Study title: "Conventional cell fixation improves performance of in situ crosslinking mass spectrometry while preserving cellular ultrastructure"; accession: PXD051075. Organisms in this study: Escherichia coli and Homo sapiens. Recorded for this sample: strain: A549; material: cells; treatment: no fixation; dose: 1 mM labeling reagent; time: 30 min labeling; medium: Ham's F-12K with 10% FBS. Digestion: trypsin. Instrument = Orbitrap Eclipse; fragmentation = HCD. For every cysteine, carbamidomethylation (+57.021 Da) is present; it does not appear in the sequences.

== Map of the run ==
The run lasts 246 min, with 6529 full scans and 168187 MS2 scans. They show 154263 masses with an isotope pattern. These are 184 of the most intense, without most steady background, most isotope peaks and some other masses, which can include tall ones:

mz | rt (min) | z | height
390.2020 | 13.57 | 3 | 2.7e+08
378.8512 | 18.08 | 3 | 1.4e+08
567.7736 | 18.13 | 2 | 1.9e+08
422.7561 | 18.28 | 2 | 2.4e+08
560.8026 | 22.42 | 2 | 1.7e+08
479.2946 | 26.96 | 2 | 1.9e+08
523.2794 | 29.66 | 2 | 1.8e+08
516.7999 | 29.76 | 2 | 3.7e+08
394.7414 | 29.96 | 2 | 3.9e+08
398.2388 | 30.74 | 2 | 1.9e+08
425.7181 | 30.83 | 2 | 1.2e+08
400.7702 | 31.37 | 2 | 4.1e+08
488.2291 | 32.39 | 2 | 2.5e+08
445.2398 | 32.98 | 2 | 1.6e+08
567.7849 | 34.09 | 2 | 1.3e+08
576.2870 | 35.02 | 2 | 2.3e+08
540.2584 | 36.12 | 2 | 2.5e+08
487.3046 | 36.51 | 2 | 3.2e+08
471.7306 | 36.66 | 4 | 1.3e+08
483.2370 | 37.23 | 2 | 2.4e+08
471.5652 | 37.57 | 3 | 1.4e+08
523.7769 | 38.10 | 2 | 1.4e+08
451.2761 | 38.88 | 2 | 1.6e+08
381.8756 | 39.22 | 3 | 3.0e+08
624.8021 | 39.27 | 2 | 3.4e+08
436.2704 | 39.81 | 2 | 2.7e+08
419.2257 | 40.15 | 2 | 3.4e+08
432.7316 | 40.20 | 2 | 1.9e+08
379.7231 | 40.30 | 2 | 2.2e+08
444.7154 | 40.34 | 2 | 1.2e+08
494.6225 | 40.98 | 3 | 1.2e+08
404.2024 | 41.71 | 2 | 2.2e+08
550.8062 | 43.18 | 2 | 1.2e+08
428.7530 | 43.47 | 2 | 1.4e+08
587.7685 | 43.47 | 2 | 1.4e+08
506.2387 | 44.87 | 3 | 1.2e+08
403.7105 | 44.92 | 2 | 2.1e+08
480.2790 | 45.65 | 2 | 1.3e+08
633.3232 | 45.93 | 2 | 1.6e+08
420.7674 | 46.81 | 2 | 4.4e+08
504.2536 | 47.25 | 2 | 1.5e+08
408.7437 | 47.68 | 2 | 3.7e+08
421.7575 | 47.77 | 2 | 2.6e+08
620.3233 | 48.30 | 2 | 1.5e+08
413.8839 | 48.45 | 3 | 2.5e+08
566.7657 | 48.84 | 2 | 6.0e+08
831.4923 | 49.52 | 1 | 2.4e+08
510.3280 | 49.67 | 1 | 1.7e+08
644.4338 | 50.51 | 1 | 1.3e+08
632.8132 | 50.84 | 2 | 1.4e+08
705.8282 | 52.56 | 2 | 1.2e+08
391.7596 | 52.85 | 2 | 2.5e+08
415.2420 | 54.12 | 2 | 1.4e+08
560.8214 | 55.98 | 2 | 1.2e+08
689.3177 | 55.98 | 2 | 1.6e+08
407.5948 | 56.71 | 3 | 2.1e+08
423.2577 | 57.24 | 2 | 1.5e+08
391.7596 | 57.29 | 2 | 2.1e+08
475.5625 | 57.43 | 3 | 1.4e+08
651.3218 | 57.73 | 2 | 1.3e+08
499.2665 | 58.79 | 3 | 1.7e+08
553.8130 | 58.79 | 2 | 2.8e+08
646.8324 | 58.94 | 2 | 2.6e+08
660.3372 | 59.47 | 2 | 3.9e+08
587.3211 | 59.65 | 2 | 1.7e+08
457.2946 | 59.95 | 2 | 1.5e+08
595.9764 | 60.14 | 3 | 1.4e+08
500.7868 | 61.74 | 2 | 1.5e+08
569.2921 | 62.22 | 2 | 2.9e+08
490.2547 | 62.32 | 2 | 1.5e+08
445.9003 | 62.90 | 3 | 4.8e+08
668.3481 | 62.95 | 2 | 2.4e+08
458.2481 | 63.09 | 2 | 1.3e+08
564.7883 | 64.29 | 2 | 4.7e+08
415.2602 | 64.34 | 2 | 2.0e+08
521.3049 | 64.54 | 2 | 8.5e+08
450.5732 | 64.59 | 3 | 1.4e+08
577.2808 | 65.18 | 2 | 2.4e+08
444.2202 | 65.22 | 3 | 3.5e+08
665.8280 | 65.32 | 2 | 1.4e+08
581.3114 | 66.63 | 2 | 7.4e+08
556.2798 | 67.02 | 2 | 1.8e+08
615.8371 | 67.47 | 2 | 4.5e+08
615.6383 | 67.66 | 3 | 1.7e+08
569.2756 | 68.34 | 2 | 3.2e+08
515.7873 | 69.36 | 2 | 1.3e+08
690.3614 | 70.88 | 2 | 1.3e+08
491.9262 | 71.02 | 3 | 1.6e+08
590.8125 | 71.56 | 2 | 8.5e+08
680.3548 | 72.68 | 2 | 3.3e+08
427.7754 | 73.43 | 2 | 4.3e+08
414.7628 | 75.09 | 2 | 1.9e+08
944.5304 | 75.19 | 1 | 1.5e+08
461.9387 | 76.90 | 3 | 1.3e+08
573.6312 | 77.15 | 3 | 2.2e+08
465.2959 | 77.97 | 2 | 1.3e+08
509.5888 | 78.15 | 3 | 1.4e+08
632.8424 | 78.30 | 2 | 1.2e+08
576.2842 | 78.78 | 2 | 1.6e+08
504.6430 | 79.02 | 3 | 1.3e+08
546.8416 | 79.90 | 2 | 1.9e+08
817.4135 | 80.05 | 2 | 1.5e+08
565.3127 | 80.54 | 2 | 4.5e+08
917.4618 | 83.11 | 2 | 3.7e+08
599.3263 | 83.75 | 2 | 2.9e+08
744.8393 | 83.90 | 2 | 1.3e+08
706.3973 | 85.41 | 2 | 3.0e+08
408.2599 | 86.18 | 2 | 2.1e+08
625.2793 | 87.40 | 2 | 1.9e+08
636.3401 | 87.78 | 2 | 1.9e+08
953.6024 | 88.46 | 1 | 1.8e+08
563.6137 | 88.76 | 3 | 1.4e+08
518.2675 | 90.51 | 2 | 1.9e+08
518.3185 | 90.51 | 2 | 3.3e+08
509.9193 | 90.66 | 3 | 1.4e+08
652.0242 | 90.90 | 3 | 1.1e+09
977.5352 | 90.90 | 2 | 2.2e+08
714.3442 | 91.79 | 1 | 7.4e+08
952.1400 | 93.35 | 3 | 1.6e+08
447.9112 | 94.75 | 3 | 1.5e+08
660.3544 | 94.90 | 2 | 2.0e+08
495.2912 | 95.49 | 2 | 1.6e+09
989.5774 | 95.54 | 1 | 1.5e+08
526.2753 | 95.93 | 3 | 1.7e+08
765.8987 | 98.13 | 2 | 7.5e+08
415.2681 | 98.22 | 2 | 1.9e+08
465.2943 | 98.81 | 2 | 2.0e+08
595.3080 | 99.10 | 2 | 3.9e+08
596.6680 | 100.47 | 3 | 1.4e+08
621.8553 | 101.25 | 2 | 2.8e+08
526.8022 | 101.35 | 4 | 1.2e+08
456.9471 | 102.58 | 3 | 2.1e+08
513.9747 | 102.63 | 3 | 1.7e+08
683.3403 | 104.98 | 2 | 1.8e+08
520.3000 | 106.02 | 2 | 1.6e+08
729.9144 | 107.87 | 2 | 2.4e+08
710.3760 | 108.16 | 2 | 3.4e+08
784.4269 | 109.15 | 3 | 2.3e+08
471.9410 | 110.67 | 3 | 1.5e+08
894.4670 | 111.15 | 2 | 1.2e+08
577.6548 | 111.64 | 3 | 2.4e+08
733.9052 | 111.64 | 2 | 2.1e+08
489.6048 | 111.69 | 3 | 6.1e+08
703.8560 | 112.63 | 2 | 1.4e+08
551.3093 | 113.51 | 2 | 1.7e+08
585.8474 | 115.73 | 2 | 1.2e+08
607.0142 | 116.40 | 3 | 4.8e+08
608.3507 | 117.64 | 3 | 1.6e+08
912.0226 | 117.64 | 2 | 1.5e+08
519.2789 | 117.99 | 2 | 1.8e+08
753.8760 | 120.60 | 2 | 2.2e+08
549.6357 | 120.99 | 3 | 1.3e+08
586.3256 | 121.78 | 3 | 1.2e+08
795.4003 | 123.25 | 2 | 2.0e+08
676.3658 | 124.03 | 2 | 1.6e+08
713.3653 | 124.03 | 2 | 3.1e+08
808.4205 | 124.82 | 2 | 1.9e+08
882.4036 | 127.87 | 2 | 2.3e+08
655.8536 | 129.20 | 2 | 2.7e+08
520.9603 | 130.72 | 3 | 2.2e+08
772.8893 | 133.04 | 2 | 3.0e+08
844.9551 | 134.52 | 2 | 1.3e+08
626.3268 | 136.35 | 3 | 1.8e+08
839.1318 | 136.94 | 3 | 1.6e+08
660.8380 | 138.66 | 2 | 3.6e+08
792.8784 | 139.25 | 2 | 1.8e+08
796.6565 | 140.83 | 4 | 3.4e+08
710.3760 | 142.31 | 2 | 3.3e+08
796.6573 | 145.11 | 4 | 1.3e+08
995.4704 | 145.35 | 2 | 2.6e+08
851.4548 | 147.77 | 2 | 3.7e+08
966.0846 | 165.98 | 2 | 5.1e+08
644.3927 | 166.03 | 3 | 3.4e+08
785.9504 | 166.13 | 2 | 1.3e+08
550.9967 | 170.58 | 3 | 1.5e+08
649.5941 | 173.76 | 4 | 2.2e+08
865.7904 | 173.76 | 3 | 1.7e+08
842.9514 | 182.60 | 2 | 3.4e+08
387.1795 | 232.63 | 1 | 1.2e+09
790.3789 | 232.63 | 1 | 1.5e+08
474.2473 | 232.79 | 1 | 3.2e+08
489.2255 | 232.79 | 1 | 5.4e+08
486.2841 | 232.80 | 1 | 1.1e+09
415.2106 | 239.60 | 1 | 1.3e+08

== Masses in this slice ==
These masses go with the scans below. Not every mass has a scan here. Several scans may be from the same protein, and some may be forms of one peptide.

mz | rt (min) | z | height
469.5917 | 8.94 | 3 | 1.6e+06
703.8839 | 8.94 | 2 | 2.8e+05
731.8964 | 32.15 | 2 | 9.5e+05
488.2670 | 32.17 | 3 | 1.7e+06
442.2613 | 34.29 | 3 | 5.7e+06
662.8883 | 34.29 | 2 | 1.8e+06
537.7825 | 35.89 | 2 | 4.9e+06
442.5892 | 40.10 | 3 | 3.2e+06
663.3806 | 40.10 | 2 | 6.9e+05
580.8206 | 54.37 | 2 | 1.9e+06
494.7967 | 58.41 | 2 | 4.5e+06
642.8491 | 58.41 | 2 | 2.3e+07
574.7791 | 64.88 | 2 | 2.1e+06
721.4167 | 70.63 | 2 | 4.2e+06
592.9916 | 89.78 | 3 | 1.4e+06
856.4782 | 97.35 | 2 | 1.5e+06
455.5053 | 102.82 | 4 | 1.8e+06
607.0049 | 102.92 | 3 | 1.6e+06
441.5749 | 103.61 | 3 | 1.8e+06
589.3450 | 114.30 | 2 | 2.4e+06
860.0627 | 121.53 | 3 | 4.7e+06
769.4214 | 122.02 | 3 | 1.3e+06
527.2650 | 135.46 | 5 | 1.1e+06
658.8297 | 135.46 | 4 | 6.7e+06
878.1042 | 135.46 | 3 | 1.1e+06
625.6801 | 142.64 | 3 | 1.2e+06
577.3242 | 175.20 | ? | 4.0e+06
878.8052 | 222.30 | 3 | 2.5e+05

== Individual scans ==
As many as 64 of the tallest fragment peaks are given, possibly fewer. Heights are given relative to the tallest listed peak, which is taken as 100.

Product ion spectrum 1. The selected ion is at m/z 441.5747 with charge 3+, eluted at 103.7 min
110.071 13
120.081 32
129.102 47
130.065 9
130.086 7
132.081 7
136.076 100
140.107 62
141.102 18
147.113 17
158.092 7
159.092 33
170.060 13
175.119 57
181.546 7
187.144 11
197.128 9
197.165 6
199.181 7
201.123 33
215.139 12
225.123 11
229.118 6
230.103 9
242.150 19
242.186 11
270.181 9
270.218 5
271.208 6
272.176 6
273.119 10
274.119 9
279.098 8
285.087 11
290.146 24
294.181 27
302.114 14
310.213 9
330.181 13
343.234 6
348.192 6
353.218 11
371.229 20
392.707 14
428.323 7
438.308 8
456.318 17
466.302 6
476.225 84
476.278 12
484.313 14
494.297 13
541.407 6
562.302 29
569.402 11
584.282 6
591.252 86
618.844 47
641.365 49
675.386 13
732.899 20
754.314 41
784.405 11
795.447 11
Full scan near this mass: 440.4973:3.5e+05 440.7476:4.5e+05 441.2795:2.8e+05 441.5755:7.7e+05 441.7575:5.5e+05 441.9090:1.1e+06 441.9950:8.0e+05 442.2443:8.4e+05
Peak annotations: 175.12 -> y1 +R, 290.15 -> y2 +D, 476.23 -> y3 +W, 591.25 -> y4 +D, 754.31 -> y5 +Y, 242.19 -> b2 +IK, 456.32 -> b4 +LT, 569.40 -> b5 +I, 158.09 -> y1-NH3, 273.12 -> y2-NH3, 230.10 -> y3-NH3^2, 438.31 -> b4-H2O, 428.32 -> a4, 541.41 -> a5, 343.23 -> KLT internal, 136.08 -> imm(Y), 159.09 -> imm(W)
Interpretation: IKLTIYDWDR [confident, 98%]
Protein: Myoferlin (MYOF, Q9NZM1)

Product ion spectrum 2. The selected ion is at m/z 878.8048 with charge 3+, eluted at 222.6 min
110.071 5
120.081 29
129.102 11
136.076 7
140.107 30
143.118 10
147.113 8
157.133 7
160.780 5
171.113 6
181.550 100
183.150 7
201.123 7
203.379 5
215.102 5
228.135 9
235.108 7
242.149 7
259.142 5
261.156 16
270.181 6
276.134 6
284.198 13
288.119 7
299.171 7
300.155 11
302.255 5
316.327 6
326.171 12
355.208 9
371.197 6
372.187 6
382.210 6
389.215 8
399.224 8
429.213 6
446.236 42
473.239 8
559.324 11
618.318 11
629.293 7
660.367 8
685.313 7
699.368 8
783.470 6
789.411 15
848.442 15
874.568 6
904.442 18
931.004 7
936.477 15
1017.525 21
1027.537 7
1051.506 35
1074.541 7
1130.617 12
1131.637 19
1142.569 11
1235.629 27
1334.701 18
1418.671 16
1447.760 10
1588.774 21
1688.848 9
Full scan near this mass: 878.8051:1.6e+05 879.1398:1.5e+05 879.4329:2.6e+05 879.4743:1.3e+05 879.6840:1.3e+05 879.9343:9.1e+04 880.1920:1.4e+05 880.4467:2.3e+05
Peak annotations: 147.11 -> y1 +K, 261.16 -> y2 +N, 389.22 -> y3 +Q, 446.24 -> y4 +G, 559.32 -> y5 +I, 660.37 -> y6 +T, 789.41 -> y7 +E, 936.48 -> y8 +F, 1051.51 -> y9 +D, 1235.63 -> y10 +K(prop), 618.32 -> y10^2, 1334.70 -> y11 +V, 171.11 -> b2 +GI, 904.44 -> b9, 1017.53 -> b10 +L, 1074.54 -> b11 +G, 129.10 -> y1-H2O, 372.19 -> y3-NH3, 429.21 -> y4-NH3, 143.12 -> a2, 201.12 -> SL internal, 235.11 -> FS internal, 284.20 -> VK(prop) internal, 299.17 -> IGQ internal, 300.16 -> K(prop)D internal, 326.17 -> PLD internal, 399.22 -> VK(prop)D internal, 473.24 -> PLDF internal, 120.08 -> imm(F)
Interpretation: GIPLDFSSSLGIIVK(prop)DFETIGQNK [fairly confident, 90%]
Protein: Myoferlin (MYOF, Q9NZM1)

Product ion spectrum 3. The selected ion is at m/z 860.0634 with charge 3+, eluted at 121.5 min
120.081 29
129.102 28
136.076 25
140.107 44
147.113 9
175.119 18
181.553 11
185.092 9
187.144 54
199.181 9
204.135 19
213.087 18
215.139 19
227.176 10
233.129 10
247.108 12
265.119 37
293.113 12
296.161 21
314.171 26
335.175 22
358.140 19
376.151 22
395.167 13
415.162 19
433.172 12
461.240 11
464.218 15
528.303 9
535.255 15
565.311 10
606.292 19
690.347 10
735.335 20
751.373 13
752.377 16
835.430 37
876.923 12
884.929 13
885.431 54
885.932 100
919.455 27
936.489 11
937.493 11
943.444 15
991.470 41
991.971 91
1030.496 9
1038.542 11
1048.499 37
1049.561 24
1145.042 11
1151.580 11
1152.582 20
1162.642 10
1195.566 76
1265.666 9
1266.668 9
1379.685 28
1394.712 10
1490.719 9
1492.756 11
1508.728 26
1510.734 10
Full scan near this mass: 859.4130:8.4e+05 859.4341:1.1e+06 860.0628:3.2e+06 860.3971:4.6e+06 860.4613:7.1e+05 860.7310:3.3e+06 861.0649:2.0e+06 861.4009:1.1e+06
Peak annotations: 175.12 -> y1 +R, 565.31 -> y5, 751.37 -> y7 +GE, 936.49 -> y9 +GK, 1151.58 -> y11 +NT, 1508.73 -> y14 +DEL, 884.93 -> y16^2 +PY, 293.11 -> b2 +EY, 919.46 -> y9-NH3, 1490.72 -> y14-H2O, 376.15 -> b3-H2O, 433.17 -> b4-H2O, 265.12 -> a2, 120.08 -> imm(F), 136.08 -> imm(Y), 937.49 -> y9 iso1
Interpretation: EYTGFPDPYDELNTGKGEGVAYR [fairly confident, 90%]
Protein: Myoferlin (MYOF, Q9NZM1)

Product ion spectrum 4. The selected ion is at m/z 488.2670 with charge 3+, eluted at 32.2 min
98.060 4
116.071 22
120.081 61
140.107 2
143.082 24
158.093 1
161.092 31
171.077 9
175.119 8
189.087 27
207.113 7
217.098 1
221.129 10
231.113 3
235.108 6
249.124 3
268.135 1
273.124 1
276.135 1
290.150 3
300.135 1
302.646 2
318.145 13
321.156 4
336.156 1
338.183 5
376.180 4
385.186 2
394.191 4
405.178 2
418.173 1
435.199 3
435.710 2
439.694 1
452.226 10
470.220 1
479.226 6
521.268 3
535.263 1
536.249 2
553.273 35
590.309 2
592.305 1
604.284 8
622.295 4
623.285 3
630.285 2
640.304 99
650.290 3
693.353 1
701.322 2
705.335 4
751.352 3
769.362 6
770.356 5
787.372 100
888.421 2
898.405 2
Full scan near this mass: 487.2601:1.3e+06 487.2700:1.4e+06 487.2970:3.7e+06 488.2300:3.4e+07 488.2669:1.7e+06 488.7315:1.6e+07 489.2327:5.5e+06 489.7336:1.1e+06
Peak annotations: 175.12 -> y1 +R, 521.27 -> y5, 592.31 -> y6 +A, 693.35 -> y7 +T, 158.09 -> y1-NH3
Interpretation: K(prop)KDLTQTASSTAR [doubtful, 35%]
Protein: Myoferlin (MYOF, Q9NZM1), if the peptide is right

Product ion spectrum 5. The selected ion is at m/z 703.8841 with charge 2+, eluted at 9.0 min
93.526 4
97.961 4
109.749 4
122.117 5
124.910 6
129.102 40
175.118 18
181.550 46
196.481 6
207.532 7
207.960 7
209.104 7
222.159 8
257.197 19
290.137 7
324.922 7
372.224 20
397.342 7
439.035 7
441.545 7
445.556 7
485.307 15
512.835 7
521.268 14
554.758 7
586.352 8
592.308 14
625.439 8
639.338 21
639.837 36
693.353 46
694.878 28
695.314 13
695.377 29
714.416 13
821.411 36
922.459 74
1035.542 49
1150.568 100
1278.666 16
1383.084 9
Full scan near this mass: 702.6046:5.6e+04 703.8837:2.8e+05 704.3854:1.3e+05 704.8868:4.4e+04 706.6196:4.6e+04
Peak annotations: 175.12 -> y1 +R, 521.27 -> y5, 592.31 -> y6 +A, 693.35 -> y7 +T, 821.41 -> y8 +Q, 922.46 -> y9 +T, 1035.54 -> y10 +L, 1150.57 -> y11 +D, 1278.67 -> y12 +K, 639.84 -> y12^2, 257.20 -> b2 +KK, 372.22 -> b3 +D, 485.31 -> b4 +L, 586.35 -> b5 +T, 714.42 -> b6 +Q, 694.88 -> prec-H2O^2, 695.38 -> prec-NH3^2
Interpretation: KKDLTQTASSTAR [confident, 99%]
Protein: Myoferlin (MYOF, Q9NZM1)

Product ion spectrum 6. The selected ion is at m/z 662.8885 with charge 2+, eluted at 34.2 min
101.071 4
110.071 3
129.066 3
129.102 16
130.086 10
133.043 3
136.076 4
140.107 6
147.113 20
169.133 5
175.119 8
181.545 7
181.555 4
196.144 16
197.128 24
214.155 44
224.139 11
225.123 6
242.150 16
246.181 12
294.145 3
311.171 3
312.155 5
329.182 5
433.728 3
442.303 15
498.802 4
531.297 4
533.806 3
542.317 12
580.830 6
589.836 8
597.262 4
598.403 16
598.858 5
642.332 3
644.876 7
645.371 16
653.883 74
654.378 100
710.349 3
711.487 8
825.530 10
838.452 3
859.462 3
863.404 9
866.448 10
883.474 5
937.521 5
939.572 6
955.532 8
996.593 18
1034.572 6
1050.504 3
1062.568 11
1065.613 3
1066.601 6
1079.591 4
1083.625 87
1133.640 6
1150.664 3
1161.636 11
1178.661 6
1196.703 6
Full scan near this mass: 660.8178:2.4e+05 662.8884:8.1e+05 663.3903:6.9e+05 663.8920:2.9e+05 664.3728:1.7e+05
Peak annotations: 147.11 -> y1 +K, 246.18 -> y2 +V, 442.30 -> y4 +PV, 598.40 -> y5 +R, 711.49 -> y6 +I, 825.53 -> y7 +N, 939.57 -> y8 +N, 996.59 -> y9 +G, 498.80 -> y9^2, 1083.63 -> y10 +S, 542.32 -> y10^2, 1196.70 -> y11 +L, 598.86 -> y11^2, 242.15 -> b2 +QL, 329.18 -> b3 +S, 883.47 -> b8, 1079.59 -> b10 +PV, 1178.66 -> b11 +V, 589.84 -> b11^2, 129.10 -> y1-H2O, 130.09 -> y1-NH3, 1065.61 -> y10-H2O, 1066.60 -> y10-NH3, 533.81 -> y10-NH3^2, 224.14 -> b2-H2O, 225.12 -> b2-NH3, 311.17 -> b3-H2O, 312.16 -> b3-NH3, 597.26 -> b6-NH3, 710.35 -> b7-NH3, 866.45 -> b8-NH3, 433.73 -> b8-NH3^2, 1062.57 -> b10-NH3, 531.30 -> b10-H2O^2, 1161.64 -> b11-NH3, 580.83 -> b11-H2O^2, 101.07 -> a1, 214.16 -> a2, 1150.66 -> a11, 653.88 -> prec-H2O^2, 654.38 -> prec-NH3^2, 169.13 -> PV-CO internal, 197.13 -> PV internal
Interpretation: QLSGNNIRPVVK [confident, 99%]
Protein: Myoferlin (MYOF, Q9NZM1)

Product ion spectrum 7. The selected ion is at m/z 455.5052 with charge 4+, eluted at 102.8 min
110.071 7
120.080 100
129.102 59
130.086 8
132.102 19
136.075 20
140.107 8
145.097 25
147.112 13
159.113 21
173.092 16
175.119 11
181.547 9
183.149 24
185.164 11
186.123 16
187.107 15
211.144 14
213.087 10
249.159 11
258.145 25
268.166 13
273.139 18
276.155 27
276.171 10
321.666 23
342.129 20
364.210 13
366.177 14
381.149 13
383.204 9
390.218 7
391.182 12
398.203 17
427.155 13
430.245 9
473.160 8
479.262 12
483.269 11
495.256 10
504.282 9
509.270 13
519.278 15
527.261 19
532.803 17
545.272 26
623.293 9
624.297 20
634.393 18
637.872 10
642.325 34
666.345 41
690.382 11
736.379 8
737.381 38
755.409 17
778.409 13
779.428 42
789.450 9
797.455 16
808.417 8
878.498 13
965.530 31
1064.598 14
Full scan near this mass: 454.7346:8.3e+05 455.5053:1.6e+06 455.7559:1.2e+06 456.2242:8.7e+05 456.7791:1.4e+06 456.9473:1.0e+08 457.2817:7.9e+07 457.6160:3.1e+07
Peak annotations: 147.11 -> y1 +K, 276.16 -> y2 +E, 391.18 -> y3 +D, 519.28 -> y4 +K, 666.35 -> y5 +F, 779.43 -> y6 +I, 390.22 -> y6^2, 878.50 -> y7 +V, 965.53 -> y8 +S, 483.27 -> y8^2, 1064.60 -> y9 +V, 532.80 -> y9^2, 637.87 -> y11^2 +PI, 430.25 -> b4, 545.27 -> b5 +D, 273.14 -> b5^2, 642.33 -> b6 +P, 321.67 -> b6^2, 755.41 -> b7 +I, 129.10 -> y1-H2O, 130.09 -> y1-NH3, 258.15 -> y2-H2O, 527.26 -> b5-H2O, 159.11 -> VS-CO internal, 183.15 -> PI-CO internal, 186.12 -> GK internal, 187.11 -> VS internal, 211.14 -> PI internal, 213.09 -> PD internal, 276.17 -> FK internal, 398.20 -> GKPD internal, 504.28 -> IFKD internal, 120.08 -> imm(F)
Interpretation: FGKPDPIVSVIFKDEK [confident, 99%]
Protein: Myoferlin (MYOF, Q9NZM1)

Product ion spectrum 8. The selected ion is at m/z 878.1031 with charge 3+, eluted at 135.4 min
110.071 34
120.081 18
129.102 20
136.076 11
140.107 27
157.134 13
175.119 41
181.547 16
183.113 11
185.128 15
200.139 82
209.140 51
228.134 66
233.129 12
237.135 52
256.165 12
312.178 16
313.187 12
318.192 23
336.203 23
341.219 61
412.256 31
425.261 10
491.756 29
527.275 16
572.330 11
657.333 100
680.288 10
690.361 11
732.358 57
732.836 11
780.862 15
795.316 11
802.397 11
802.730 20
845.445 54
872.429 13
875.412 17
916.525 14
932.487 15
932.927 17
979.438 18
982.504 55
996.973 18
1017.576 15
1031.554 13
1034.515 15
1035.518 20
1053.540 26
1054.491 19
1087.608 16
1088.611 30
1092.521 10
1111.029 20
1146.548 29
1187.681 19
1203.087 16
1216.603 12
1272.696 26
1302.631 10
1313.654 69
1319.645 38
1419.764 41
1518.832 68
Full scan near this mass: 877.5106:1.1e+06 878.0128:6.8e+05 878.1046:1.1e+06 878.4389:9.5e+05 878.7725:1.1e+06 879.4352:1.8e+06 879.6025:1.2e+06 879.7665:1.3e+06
Peak annotations: 175.12 -> y1 +R, 312.18 -> y2 +H, 425.26 -> y3 +L, 572.33 -> y4 +F, 732.36 -> y5 +C, 845.45 -> y6 +I, 982.50 -> y7 +H, 491.76 -> y7^2, 1053.54 -> y8 +A, 527.28 -> y8^2, 1216.60 -> y9 +Y, 1313.65 -> y10 +P, 657.33 -> y10^2, 875.41 -> y14^2, 932.93 -> y15^2 +D, 996.97 -> y16^2 +K, 1054.49 -> y17^2 +D, 1111.03 -> y18^2 +L, 1146.55 -> y19^2 +A, 1203.09 -> y20^2 +L, 802.40 -> y20^3, 228.13 -> b2 +NL, 341.22 -> b3 +L, 412.26 -> b4 +A, 1319.65 -> b12, 1302.63 -> b12-NH3, 200.14 -> a2, 872.43 -> prec-NH3^3, 157.13 -> LA-CO internal, 185.13 -> LA internal, 110.07 -> imm(H), 120.08 -> imm(F), 136.08 -> imm(Y), 802.73 -> y20^3 iso1
Interpretation: NLLALDKDSFSDPYAHICFLHR [confident, 99%]
Protein: Myoferlin (MYOF, Q9NZM1)

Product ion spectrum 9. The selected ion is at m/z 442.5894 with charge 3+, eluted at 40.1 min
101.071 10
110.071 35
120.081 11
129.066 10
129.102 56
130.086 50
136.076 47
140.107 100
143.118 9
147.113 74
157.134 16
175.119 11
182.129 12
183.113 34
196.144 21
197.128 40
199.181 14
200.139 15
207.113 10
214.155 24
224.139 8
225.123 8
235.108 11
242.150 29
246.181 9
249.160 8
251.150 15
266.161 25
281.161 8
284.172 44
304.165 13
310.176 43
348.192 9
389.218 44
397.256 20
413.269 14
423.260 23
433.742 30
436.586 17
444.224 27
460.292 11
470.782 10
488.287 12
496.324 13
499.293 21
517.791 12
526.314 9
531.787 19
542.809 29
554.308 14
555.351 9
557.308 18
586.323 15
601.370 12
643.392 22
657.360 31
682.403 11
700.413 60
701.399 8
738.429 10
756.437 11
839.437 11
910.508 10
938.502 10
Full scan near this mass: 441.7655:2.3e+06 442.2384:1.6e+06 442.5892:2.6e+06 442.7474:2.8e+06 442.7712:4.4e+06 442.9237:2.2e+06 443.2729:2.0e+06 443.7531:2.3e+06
Against scan 6, this peptide measures about 0.98 Da heavier. The peaks in common include that scan's b2, y1 and y2. Shifted by that mass, divided by the ion's charge: scan 6's y9^2 to 499.29, y10^2 to 542.81.
Peak annotations: 147.11 -> y1 +K, 246.18 -> y2 +V, 413.27 -> y7^2, 470.78 -> y8^2 +N(deam), 499.29 -> y9^2 +G, 542.81 -> y10^2 +S, 242.15 -> b2 +QL, 129.10 -> y1-H2O, 130.09 -> y1-NH3, 224.14 -> b2-H2O, 225.12 -> b2-NH3, 531.79 -> b10-H2O^2, 101.07 -> a1, 214.16 -> a2, 436.59 -> prec-H2O^3
Interpretation: QLSGN(deam)NIRPVVK [fairly confident, 95%]
Protein: Myoferlin (MYOF, Q9NZM1)

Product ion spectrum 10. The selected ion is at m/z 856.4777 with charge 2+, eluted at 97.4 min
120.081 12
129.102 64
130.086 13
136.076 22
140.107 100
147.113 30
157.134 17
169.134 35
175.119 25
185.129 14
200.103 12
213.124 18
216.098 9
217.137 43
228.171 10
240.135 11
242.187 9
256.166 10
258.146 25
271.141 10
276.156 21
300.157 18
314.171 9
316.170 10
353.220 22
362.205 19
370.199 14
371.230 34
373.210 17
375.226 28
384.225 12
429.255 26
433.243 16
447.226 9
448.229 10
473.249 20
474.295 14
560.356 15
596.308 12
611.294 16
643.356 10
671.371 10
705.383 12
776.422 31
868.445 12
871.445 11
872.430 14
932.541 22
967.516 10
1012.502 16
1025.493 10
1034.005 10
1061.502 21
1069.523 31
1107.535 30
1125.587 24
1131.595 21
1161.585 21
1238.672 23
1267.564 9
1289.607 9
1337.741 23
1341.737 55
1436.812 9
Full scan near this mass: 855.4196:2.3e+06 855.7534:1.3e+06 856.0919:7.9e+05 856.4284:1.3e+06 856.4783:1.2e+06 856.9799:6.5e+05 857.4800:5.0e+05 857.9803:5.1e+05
Peak annotations: 147.11 -> y1 +K, 276.16 -> y2 +E, 375.23 -> y3 +V, 474.30 -> y4 +V, 1131.60 -> y10, 1341.74 -> y12 +PI, 671.37 -> y12^2, 242.19 -> b2 +KL, 371.23 -> b3 +E, 1012.50 -> b9, 1125.59 -> b10 +L, 1238.67 -> b11 +L, 1337.74 -> b12 +V, 1436.81 -> b13 +V, 129.10 -> y1-H2O, 130.09 -> y1-NH3, 258.15 -> y2-H2O, 353.22 -> b3-H2O
Interpretation: KLEPISNDDLLVVEK [confident, 99%]
Protein: Myoferlin (MYOF, Q9NZM1)

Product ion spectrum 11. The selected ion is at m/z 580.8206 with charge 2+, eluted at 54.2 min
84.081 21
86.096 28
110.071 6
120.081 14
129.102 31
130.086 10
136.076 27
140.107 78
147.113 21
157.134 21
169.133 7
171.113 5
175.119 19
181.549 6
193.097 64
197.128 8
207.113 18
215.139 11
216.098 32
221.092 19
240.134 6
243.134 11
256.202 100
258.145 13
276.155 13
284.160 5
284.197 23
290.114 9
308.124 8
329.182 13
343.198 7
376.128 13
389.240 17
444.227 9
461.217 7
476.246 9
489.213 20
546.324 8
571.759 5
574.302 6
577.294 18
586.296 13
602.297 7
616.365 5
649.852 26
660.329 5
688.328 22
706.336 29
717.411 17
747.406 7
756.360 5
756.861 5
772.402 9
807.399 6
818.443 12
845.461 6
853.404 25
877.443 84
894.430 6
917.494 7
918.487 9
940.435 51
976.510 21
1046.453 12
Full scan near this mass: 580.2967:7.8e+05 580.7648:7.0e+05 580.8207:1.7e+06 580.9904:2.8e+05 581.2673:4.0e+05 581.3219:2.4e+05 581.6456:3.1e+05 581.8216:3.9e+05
Peak annotations: 147.11 -> y1 +K, 276.16 -> y2 +E, 389.24 -> y3 +I, 616.37 -> y5 +NI, 717.41 -> y6 +T, 877.44 -> y7 +C, 976.51 -> y8 +V, 284.20 -> b2 +K(prop)V, 444.23 -> b3 +C, 772.40 -> b6 +TNI, 129.10 -> y1-H2O, 130.09 -> y1-NH3, 258.15 -> y2-H2O, 157.13 -> a1, 256.20 -> a2, 329.18 -> TNI internal, 376.13 -> CTN internal, 489.21 -> CTNI internal, 84.08 -> imm(K-NH3), 86.10 -> imm(L/I)
Interpretation: K(prop)VCTNIIEK [fairly confident, 90%]
Protein: Myoferlin (MYOF, Q9NZM1)

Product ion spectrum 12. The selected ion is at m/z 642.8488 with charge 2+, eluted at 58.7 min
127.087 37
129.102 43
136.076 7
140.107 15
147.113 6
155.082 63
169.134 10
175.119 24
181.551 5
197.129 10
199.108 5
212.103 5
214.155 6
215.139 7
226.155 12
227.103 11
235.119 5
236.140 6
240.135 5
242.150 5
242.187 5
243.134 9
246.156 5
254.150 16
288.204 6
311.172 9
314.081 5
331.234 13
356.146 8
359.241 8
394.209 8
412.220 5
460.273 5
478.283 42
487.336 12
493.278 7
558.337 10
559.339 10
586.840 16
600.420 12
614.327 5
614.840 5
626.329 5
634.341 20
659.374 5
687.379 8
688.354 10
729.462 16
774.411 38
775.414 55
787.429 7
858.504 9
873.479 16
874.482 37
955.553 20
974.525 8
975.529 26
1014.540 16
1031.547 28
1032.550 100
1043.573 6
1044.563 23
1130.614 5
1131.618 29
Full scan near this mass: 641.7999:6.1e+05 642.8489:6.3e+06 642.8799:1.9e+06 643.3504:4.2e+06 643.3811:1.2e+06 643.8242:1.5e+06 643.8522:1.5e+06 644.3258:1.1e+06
Peak annotations: 175.12 -> y1 +R, 246.16 -> y2 +A, 359.24 -> y3 +L, 558.34 -> y5 +AQ, 687.38 -> y6 +E, 774.41 -> y7 +S, 873.48 -> y8 +V, 974.53 -> y9 +T, 1031.55 -> y10 +G, 1130.61 -> y11 +V, 155.08 -> b2 +GP, 254.15 -> b3 +V, 311.17 -> b4 +G, 412.22 -> b5 +T, 236.14 -> b3-H2O, 394.21 -> b5-H2O, 493.28 -> b6-H2O, 127.09 -> a2, 226.16 -> a3, 634.34 -> prec-NH3^2
Interpretation: GPVGTVSEAQLAR [confident, 99%]
Protein: Myoferlin (MYOF, Q9NZM1)

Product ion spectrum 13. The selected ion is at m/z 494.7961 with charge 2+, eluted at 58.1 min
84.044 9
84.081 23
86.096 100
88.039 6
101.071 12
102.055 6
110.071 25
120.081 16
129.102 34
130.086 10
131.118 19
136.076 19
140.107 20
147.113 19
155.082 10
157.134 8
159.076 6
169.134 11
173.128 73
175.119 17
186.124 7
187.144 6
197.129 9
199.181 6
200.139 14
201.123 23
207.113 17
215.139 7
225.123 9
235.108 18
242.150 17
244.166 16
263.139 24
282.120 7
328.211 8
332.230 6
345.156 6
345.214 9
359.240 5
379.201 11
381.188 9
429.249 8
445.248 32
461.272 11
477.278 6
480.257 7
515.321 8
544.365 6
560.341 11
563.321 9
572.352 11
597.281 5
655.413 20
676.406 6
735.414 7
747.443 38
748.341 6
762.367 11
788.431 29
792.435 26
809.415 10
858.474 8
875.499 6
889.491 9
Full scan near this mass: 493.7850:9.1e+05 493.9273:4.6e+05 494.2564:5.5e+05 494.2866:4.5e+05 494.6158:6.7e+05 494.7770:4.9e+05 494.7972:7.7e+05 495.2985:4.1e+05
Peak annotations: 147.11 -> y1 +K, 379.20 -> y3 +TM, 563.32 -> y4 +K(prop), 676.41 -> y5 +L, 747.44 -> y6 +A, 875.50 -> y7 +Q, 242.15 -> b2 +LQ, 129.10 -> y1-H2O, 130.09 -> y1-NH3, 858.47 -> y7-NH3, 429.25 -> y7-H2O^2, 225.12 -> b2-NH3, 84.04 -> imm(Q-NH3), 84.08 -> imm(K-NH3), 86.10 -> imm(L/I), 101.07 -> imm(Q)
Interpretation: LQALK(prop)TMK [fairly confident, 90%]
Protein: CAAX prenyl protease 1 homolog (ZMPSTE24, O75844)

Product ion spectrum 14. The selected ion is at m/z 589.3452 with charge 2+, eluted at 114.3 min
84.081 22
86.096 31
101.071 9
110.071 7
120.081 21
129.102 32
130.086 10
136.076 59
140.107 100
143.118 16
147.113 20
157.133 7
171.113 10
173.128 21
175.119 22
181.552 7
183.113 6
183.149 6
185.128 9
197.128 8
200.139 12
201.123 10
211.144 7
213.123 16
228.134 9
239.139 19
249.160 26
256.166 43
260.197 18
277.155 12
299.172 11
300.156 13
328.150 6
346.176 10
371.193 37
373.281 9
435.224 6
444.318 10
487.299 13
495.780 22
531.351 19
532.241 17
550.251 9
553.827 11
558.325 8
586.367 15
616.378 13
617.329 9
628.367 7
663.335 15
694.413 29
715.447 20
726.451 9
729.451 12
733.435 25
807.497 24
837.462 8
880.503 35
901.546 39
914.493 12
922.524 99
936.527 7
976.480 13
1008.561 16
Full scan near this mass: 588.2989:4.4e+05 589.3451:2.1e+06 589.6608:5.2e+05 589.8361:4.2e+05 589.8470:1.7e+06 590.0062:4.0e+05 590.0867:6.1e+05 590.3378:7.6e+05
Peak annotations: 147.11 -> y1 +K, 260.20 -> y2 +I, 373.28 -> y3 +L, 444.32 -> y4 +A, 531.35 -> y5 +S, 694.41 -> y6 +Y, 807.50 -> y7 +L, 922.52 -> y8 +D, 553.83 -> y9^2 +K(prop), 256.17 -> b2 +AK(prop), 371.19 -> b3 +D, 129.10 -> y1-H2O, 130.09 -> y1-NH3, 239.14 -> b2-NH3, 435.22 -> LYSA internal, 84.08 -> imm(K-NH3), 86.10 -> imm(L/I), 136.08 -> imm(Y)
Interpretation: AK(prop)DLYSALIK [fairly confident, 90%]
Protein: CAAX prenyl protease 1 homolog (ZMPSTE24, O75844)

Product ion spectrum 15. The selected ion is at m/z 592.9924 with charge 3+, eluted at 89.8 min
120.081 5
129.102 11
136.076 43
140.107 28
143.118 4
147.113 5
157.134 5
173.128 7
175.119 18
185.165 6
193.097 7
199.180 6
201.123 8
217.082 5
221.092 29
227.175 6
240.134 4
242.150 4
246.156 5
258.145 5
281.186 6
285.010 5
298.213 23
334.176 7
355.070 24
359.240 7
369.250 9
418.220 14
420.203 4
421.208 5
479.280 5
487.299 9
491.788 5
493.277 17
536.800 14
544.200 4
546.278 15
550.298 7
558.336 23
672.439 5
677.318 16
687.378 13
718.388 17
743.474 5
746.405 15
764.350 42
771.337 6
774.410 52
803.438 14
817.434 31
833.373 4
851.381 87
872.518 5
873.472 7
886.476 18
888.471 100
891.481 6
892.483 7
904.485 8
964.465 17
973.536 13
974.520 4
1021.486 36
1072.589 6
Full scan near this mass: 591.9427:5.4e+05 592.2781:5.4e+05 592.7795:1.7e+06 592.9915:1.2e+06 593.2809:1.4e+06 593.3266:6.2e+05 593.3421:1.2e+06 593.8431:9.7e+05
Against scan 12, the neutral mass is about 492.27 Da heavier. Recurring here: that scan's y1, y2, y3, y5, y6, y7, y8 and y9. Shifted by that mass: scan 12's b4 to 803.44 (b9 here), b5 to 904.49 (b10 here).
Peak annotations: 175.12 -> y1 +R, 246.16 -> y2 +A, 359.24 -> y3 +L, 487.30 -> y4 +Q, 558.34 -> y5 +A, 687.38 -> y6 +E, 774.41 -> y7 +S, 873.47 -> y8 +V, 974.52 -> y9 +T, 493.28 -> b5, 550.30 -> b6 +G, 803.44 -> b9 +PVG, 904.49 -> b10 +T, 886.48 -> b10-H2O, 240.13 -> VGT-H2O internal, 258.15 -> VGT internal
Interpretation: GPGPK(prop)GPVGTVSEAQLAR [leaning, 80%]
Protein: Myoferlin (MYOF, Q9NZM1), if the peptide is right

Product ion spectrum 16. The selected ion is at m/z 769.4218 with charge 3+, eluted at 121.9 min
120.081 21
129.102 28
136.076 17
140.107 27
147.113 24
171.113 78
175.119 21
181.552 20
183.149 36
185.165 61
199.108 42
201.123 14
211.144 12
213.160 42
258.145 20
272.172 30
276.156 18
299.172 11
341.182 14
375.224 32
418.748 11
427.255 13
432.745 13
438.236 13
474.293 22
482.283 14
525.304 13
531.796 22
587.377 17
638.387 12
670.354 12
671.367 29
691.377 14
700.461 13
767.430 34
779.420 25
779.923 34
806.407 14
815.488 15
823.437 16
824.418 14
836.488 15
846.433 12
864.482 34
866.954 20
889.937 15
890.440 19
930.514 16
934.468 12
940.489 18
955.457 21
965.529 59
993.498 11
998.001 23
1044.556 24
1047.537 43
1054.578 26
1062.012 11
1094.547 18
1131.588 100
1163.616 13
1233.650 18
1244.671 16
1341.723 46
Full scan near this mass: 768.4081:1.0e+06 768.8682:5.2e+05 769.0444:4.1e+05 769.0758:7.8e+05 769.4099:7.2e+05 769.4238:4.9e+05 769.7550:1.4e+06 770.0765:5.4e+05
Peak annotations: 147.11 -> y1 +K, 276.16 -> y2 +E, 375.22 -> y3 +V, 474.29 -> y4 +V, 587.38 -> y5 +L, 700.46 -> y6 +L, 815.49 -> y7 +D, 930.51 -> y8 +D, 1044.56 -> y9 +N, 1131.59 -> y10 +S, 1244.67 -> y11 +I, 1341.72 -> y12 +P, 671.37 -> y12^2, 1054.58 -> y18^2, 199.11 -> b2 +TP, 836.49 -> b7, 418.75 -> b7^2, 965.53 -> b8 +E, 531.80 -> b9^2 +P, 129.10 -> y1-H2O, 258.15 -> y2-H2O, 171.11 -> a2, 183.15 -> PI-CO internal, 185.17 -> LV-CO internal, 201.12 -> IS internal, 211.14 -> PI internal, 213.16 -> LV internal, 341.18 -> PDK internal, 427.26 -> K(prop)LE internal, 438.24 -> PPDK internal, 525.30 -> PDKK(prop) internal, 638.39 -> PDKK(prop)L internal, 767.43 -> PDKK(prop)LE internal
Interpretation: TPPDKK(prop)LEPISNDDLLVVEK [tentative, 45%] or TPPDK(prop)KLEPISNDDLLVVEK [tentative, 40%]
The fragments leave the site open.
Protein: Myoferlin (MYOF, Q9NZM1)

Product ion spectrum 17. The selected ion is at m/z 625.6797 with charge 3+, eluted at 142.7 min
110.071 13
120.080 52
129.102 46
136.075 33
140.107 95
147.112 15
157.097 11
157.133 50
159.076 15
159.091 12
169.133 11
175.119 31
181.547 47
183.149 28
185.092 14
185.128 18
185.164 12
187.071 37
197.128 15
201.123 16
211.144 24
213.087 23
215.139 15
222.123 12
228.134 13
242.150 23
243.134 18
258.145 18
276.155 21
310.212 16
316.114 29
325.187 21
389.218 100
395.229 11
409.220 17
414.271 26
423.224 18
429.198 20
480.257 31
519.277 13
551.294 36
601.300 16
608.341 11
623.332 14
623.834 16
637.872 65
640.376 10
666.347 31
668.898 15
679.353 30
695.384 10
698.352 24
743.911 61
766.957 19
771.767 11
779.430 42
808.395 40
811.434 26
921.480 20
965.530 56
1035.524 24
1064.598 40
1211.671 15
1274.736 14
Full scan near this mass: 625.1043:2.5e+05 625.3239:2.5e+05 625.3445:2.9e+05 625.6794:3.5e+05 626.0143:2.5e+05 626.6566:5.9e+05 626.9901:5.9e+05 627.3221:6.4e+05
Relative to scan 7, this peptide measures about 56.03 Da heavier. The peaks in common include that scan's y1, y2, y4, y5, y6, y8, y9 and y11^2. Shifted by that mass: scan 7's b5 to 601.30, b6 to 698.35, b7 to 811.43.
Peak annotations: 147.11 -> y1 +K, 276.16 -> y2 +E, 519.28 -> y4 +KD, 666.35 -> y5 +F, 779.43 -> y6 +I, 965.53 -> y8 +SV, 1064.60 -> y9 +V, 1274.74 -> y11 +PI, 637.87 -> y11^2, 695.38 -> y12^2 +D, 743.91 -> y13^2 +P, 389.22 -> b3 +FGK(prop), 601.30 -> b5 +PD, 698.35 -> b6 +P, 811.43 -> b7 +I, 129.10 -> y1-H2O, 258.15 -> y2-H2O, 310.21 -> PIV internal, 423.22 -> PDPI internal, 120.08 -> imm(F)
Interpretation: FGK(prop)PDPIVSVIFKDEK [leaning, 80%]
Protein: Myoferlin (MYOF, Q9NZM1), if the peptide is right

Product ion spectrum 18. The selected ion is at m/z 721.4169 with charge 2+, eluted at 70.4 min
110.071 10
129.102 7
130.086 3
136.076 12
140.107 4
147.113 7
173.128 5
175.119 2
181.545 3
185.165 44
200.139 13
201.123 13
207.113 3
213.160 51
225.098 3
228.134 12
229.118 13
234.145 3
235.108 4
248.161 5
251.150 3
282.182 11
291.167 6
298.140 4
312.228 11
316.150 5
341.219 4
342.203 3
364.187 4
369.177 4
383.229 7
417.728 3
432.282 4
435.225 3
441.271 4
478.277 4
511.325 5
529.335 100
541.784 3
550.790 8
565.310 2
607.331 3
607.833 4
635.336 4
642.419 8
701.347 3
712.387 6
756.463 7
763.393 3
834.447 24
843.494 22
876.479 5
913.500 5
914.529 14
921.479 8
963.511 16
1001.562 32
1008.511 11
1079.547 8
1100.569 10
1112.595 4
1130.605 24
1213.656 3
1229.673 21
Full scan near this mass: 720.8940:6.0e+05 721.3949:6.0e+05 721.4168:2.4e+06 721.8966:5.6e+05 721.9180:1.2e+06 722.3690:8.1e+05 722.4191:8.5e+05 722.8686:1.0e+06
Peak annotations: 147.11 -> y1 +K, 248.16 -> y2 +T, 432.28 -> y3 +K(prop), 529.34 -> y4 +P, 642.42 -> y5 +I, 756.46 -> y6 +N, 843.49 -> y7 +S, 914.53 -> y8 +A, 1001.56 -> y9 +S, 1130.61 -> y10 +E, 1229.67 -> y11 +V, 213.16 -> b2 +VI, 312.23 -> b3 +V, 441.27 -> b4 +E, 913.50 -> b9, 129.10 -> y1-H2O, 130.09 -> y1-NH3, 511.33 -> y4-H2O, 1112.60 -> y10-H2O, 185.17 -> a2, 200.14 -> NI-CO internal, 201.12 -> VE-CO internal, 228.13 -> NI internal, 229.12 -> VE internal, 282.18 -> PK(prop) internal, 298.14 -> VES-H2O internal, 316.15 -> VES internal, 342.20 -> IVE internal, 383.23 -> PK(prop)T internal
Interpretation: VIVESASNIPK(prop)TK [fairly confident, 90%]
Protein: Myoferlin (MYOF, Q9NZM1)

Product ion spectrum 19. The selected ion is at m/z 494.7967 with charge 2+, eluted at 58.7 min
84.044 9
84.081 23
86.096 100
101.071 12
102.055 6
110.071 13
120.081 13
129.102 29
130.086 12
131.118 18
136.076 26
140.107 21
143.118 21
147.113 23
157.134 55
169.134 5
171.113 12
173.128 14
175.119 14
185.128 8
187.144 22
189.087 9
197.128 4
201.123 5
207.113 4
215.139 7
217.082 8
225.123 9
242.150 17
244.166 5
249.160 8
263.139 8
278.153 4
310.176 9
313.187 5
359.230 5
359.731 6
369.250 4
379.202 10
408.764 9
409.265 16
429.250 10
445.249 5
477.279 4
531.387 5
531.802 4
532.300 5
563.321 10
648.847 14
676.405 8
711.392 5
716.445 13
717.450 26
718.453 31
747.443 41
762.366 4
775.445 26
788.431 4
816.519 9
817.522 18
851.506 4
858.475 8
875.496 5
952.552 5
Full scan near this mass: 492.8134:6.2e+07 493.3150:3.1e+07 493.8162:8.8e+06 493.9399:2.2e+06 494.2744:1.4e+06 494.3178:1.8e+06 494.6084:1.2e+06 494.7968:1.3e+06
The same precursor as scan 13. Recurring here: that scan's b2, y1, y3, y4, y5, y6 and y7.
Peak annotations: 147.11 -> y1 +K, 278.15 -> y2 +M, 379.20 -> y3 +T, 563.32 -> y4 +K(prop), 676.41 -> y5 +L, 747.44 -> y6 +A, 875.50 -> y7 +Q, 242.15 -> b2 +LQ, 313.19 -> b3 +A, 129.10 -> y1-H2O, 130.09 -> y1-NH3, 858.48 -> y7-NH3, 429.25 -> y7-H2O^2, 225.12 -> b2-NH3, 369.25 -> ALK(prop) internal, 84.04 -> imm(Q-NH3), 84.08 -> imm(K-NH3), 86.10 -> imm(L/I), 101.07 -> imm(Q)
Interpretation: LQALK(prop)TMK [fairly confident, 90%]
Protein: CAAX prenyl protease 1 homolog (ZMPSTE24, O75844)

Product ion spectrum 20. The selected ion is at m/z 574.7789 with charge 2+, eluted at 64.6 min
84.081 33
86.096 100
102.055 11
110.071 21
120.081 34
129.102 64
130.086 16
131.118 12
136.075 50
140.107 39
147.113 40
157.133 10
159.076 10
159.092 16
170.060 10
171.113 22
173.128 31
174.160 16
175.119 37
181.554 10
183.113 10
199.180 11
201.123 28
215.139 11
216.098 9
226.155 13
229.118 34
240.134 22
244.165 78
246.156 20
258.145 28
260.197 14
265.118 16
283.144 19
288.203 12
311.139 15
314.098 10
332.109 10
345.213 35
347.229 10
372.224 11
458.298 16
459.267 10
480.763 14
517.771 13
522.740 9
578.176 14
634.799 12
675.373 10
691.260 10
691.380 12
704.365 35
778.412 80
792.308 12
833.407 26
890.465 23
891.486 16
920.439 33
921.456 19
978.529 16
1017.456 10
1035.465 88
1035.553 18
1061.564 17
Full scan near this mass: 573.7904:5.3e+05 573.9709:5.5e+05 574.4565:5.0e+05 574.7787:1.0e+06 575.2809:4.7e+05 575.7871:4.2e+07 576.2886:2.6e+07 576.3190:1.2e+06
Peak annotations: 147.11 -> y1 +K, 244.17 -> y2 +P, 345.21 -> y3 +T, 458.30 -> y4 +I, 704.37 -> y6 +MD, 833.41 -> y7 +E, 920.44 -> y8 +S, 1035.47 -> y9 +N(deam), 229.12 -> b2 +LN(deam), 691.26 -> b6, 129.10 -> y1-H2O, 130.09 -> y1-NH3, 226.16 -> y2-H2O, 1017.46 -> y9-H2O, 201.12 -> a2, 314.10 -> N(deam)SE-H2O internal, 332.11 -> N(deam)SE internal, 84.08 -> imm(K-NH3), 86.10 -> imm(L/I), 102.06 -> imm(E)
Interpretation: LN(deam)SEMDITPK [confident, 99%]
Protein: Myoferlin (MYOF, Q9NZM1)

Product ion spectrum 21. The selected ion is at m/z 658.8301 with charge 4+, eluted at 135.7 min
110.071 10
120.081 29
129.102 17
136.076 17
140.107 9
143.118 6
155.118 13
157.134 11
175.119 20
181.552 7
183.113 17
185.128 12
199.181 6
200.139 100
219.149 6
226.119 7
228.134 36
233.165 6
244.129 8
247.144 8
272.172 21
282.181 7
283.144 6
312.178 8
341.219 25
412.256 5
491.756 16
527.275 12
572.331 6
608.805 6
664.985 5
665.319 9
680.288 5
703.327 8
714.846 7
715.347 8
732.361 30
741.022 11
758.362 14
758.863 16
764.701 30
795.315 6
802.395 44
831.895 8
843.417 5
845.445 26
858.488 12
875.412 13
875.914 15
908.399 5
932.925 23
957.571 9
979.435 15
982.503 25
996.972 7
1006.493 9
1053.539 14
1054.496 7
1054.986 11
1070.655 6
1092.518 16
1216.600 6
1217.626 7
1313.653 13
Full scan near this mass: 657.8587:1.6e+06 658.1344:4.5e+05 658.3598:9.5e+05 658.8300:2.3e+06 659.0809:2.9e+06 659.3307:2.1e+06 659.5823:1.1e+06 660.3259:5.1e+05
Same neutral mass as scan 8, in a different charge state and at about the same time. Shared peaks include that scan's y8^2, y9, y10, y14^2, y15^2, y16^2, y17^2 and y20^3.
Peak annotations: 175.12 -> y1 +R, 312.18 -> y2 +H, 572.33 -> y4 +FL, 732.36 -> y5 +C, 845.45 -> y6 +I, 982.50 -> y7 +H, 491.76 -> y7^2, 1053.54 -> y8 +A, 527.28 -> y8^2, 1216.60 -> y9 +Y, 608.81 -> y9^2, 1313.65 -> y10 +P, 714.85 -> y11^2 +D, 758.36 -> y12^2 +S, 831.90 -> y13^2 +F, 875.41 -> y14^2 +S, 932.93 -> y15^2 +D, 996.97 -> y16^2 +K, 664.99 -> y16^3, 1054.50 -> y17^2 +D, 703.33 -> y17^3, 741.02 -> y18^3 +L, 764.70 -> y19^3 +A, 802.40 -> y20^3 +L, 228.13 -> b2 +NL, 341.22 -> b3 +L, 412.26 -> b4 +A, 200.14 -> a2, 157.13 -> LA-CO internal, 185.13 -> LA internal, 244.13 -> DK internal, 110.07 -> imm(H), 120.08 -> imm(F), 136.08 -> imm(Y), 665.32 -> y16^3 iso1, 715.35 -> y11^2 iso1, 758.86 -> y12^2 iso1, 875.91 -> y14^2 iso1
Interpretation: NLLALDKDSFSDPYAHICFLHR [confident, 99%]
Protein: Myoferlin (MYOF, Q9NZM1)

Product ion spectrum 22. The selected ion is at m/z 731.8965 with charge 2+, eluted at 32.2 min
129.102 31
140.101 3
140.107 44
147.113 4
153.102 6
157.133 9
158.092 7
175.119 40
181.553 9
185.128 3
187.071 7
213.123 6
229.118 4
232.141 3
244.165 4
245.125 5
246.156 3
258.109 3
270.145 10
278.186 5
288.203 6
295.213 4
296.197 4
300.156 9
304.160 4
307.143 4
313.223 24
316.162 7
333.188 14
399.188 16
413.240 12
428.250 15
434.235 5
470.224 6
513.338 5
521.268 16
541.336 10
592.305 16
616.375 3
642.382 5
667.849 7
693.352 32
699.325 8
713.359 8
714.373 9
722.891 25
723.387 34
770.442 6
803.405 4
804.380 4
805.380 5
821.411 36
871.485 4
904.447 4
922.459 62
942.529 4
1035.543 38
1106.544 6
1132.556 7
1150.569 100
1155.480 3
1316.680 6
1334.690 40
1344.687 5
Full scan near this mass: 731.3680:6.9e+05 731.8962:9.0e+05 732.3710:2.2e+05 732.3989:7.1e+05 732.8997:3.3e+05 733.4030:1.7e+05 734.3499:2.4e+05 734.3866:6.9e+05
Compared with scan 5, this peptide measures about 56.02 Da heavier. The peaks in common include that scan's y1, y5, y6, y7, y8, y9, y10 and y11. Shifted by that mass: that scan's b2 to 313.22, b3 to 428.25, b4 to 541.34, b5 to 642.38, b6 to 770.44.
Peak annotations: 175.12 -> y1 +R, 246.16 -> y2 +A, 434.24 -> y4 +ST, 521.27 -> y5 +S, 592.31 -> y6 +A, 693.35 -> y7 +T, 821.41 -> y8 +Q, 922.46 -> y9 +T, 1035.54 -> y10 +L, 1150.57 -> y11 +D, 1334.69 -> y12 +K(prop), 667.85 -> y12^2, 313.22 -> b2 +KK(prop), 428.25 -> b3 +D, 541.34 -> b4 +L, 642.38 -> b5 +T, 770.44 -> b6 +Q, 871.49 -> b7 +T, 942.53 -> b8 +A, 158.09 -> y1-NH3, 803.41 -> y8-H2O, 804.38 -> y8-NH3, 904.45 -> y9-H2O, 1132.56 -> y11-H2O, 1316.68 -> y12-H2O, 295.21 -> b2-H2O, 296.20 -> b2-NH3, 513.34 -> a4, 722.89 -> prec-H2O^2, 723.39 -> prec-NH3^2, 229.12 -> DL internal, 300.16 -> K(prop)D internal, 413.24 -> K(prop)DL internal
Interpretation: KK(prop)DLTQTASSTAR [fairly confident, 85%]
Protein: Myoferlin (MYOF, Q9NZM1)

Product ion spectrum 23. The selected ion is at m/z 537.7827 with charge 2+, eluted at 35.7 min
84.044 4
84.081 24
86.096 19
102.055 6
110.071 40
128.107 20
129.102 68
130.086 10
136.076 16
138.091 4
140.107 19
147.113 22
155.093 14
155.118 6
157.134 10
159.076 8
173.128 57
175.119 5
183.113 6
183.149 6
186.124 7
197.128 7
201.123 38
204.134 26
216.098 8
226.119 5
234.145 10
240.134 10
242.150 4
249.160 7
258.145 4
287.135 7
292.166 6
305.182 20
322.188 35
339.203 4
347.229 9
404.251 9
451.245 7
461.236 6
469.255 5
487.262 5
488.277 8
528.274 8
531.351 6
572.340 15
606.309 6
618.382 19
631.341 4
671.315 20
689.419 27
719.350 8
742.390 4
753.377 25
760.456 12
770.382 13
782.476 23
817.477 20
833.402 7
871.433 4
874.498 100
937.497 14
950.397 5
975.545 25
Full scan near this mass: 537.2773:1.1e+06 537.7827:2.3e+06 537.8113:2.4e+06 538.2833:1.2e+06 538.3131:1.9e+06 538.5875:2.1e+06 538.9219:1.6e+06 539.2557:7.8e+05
Peak annotations: 147.11 -> y1 +K, 204.13 -> y2 +G, 305.18 -> y3 +T, 404.25 -> y4 +V, 606.31 -> y6 +SD, 753.38 -> y7 +F, 937.50 -> y8 +K(prop), 322.19 -> b2 +HK(prop), 469.26 -> b3 +F, 671.32 -> b5 +SD, 770.38 -> b6 +V, 871.43 -> b7 +T, 129.10 -> y1-H2O, 130.09 -> y1-NH3, 186.12 -> y2-H2O, 451.25 -> b3-H2O, 742.39 -> a6, 240.13 -> VTG-H2O internal, 258.15 -> VTG internal, 84.08 -> imm(K-NH3), 110.07 -> imm(H)
Interpretation: HK(prop)FSDVTGK [fairly confident, 90%]
Protein: Myoferlin (MYOF, Q9NZM1)

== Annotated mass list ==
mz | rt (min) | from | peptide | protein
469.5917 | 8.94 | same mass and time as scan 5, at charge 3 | KKDLTQTASSTAR | MYOF
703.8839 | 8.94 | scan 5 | KKDLTQTASSTAR | MYOF
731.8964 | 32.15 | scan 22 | KK(prop)DLTQTASSTAR | MYOF
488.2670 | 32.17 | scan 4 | K(prop)KDLTQTASSTAR (only a guess) | MYOF, if the peptide is right
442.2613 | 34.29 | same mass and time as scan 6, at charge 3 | QLSGNNIRPVVK | MYOF
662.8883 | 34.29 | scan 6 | QLSGNNIRPVVK | MYOF
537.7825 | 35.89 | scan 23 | HK(prop)FSDVTGK | MYOF
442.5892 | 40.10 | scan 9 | QLSGN(deam)NIRPVVK | MYOF
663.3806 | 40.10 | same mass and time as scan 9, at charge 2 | QLSGN(deam)NIRPVVK | MYOF
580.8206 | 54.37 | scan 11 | K(prop)VCTNIIEK | MYOF
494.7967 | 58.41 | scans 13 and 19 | LQALK(prop)TMK | ZMPSTE24
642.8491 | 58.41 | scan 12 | GPVGTVSEAQLAR | MYOF
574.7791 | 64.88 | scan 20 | LN(deam)SEMDITPK | MYOF
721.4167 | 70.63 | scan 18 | VIVESASNIPK(prop)TK | MYOF
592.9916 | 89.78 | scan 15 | GPGPK(prop)GPVGTVSEAQLAR (uncertain) | MYOF, if the peptide is right
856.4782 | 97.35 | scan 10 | KLEPISNDDLLVVEK | MYOF
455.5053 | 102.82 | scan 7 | FGKPDPIVSVIFKDEK | MYOF
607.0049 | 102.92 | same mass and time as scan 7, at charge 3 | FGKPDPIVSVIFKDEK | MYOF
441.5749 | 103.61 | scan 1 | IKLTIYDWDR | MYOF
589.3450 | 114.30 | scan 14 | AK(prop)DLYSALIK | ZMPSTE24
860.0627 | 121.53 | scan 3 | EYTGFPDPYDELNTGKGEGVAYR | MYOF
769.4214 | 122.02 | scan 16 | TPPDKK(prop)LEPISNDDLLVVEK (site uncertain) | MYOF
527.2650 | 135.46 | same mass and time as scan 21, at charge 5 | NLLALDKDSFSDPYAHICFLHR | MYOF
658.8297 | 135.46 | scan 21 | NLLALDKDSFSDPYAHICFLHR | MYOF
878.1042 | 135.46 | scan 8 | NLLALDKDSFSDPYAHICFLHR | MYOF
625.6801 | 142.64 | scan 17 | FGK(prop)PDPIVSVIFKDEK (uncertain) | MYOF, if the peptide is right
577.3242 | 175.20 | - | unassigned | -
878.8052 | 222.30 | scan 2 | GIPLDFSSSLGIIVK(prop)DFETIGQNK | MYOF

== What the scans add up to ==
- Scans 1, 2, 3, 5, 6, 7, 8, 9, 10, 11, 12, 16, 18, 20, 21, 22 and 23: 14 peptides of Myoferlin (MYOF, Q9NZM1). These scans cover residues 4-32, 56-79, 168-180, 210-221, 407-415, 438-447, 512-534, 548-567, 883-891, 1028-1040, 1150-1171 and 1238-1247 of its 2061 residues. Scans 4, 15 and 17 may belong here too.
- Scans 13, 14 and 19: 2 peptides of CAAX prenyl protease 1 homolog (ZMPSTE24, O75844). These scans cover residues 428-437 and 466-473 of its 475 residues.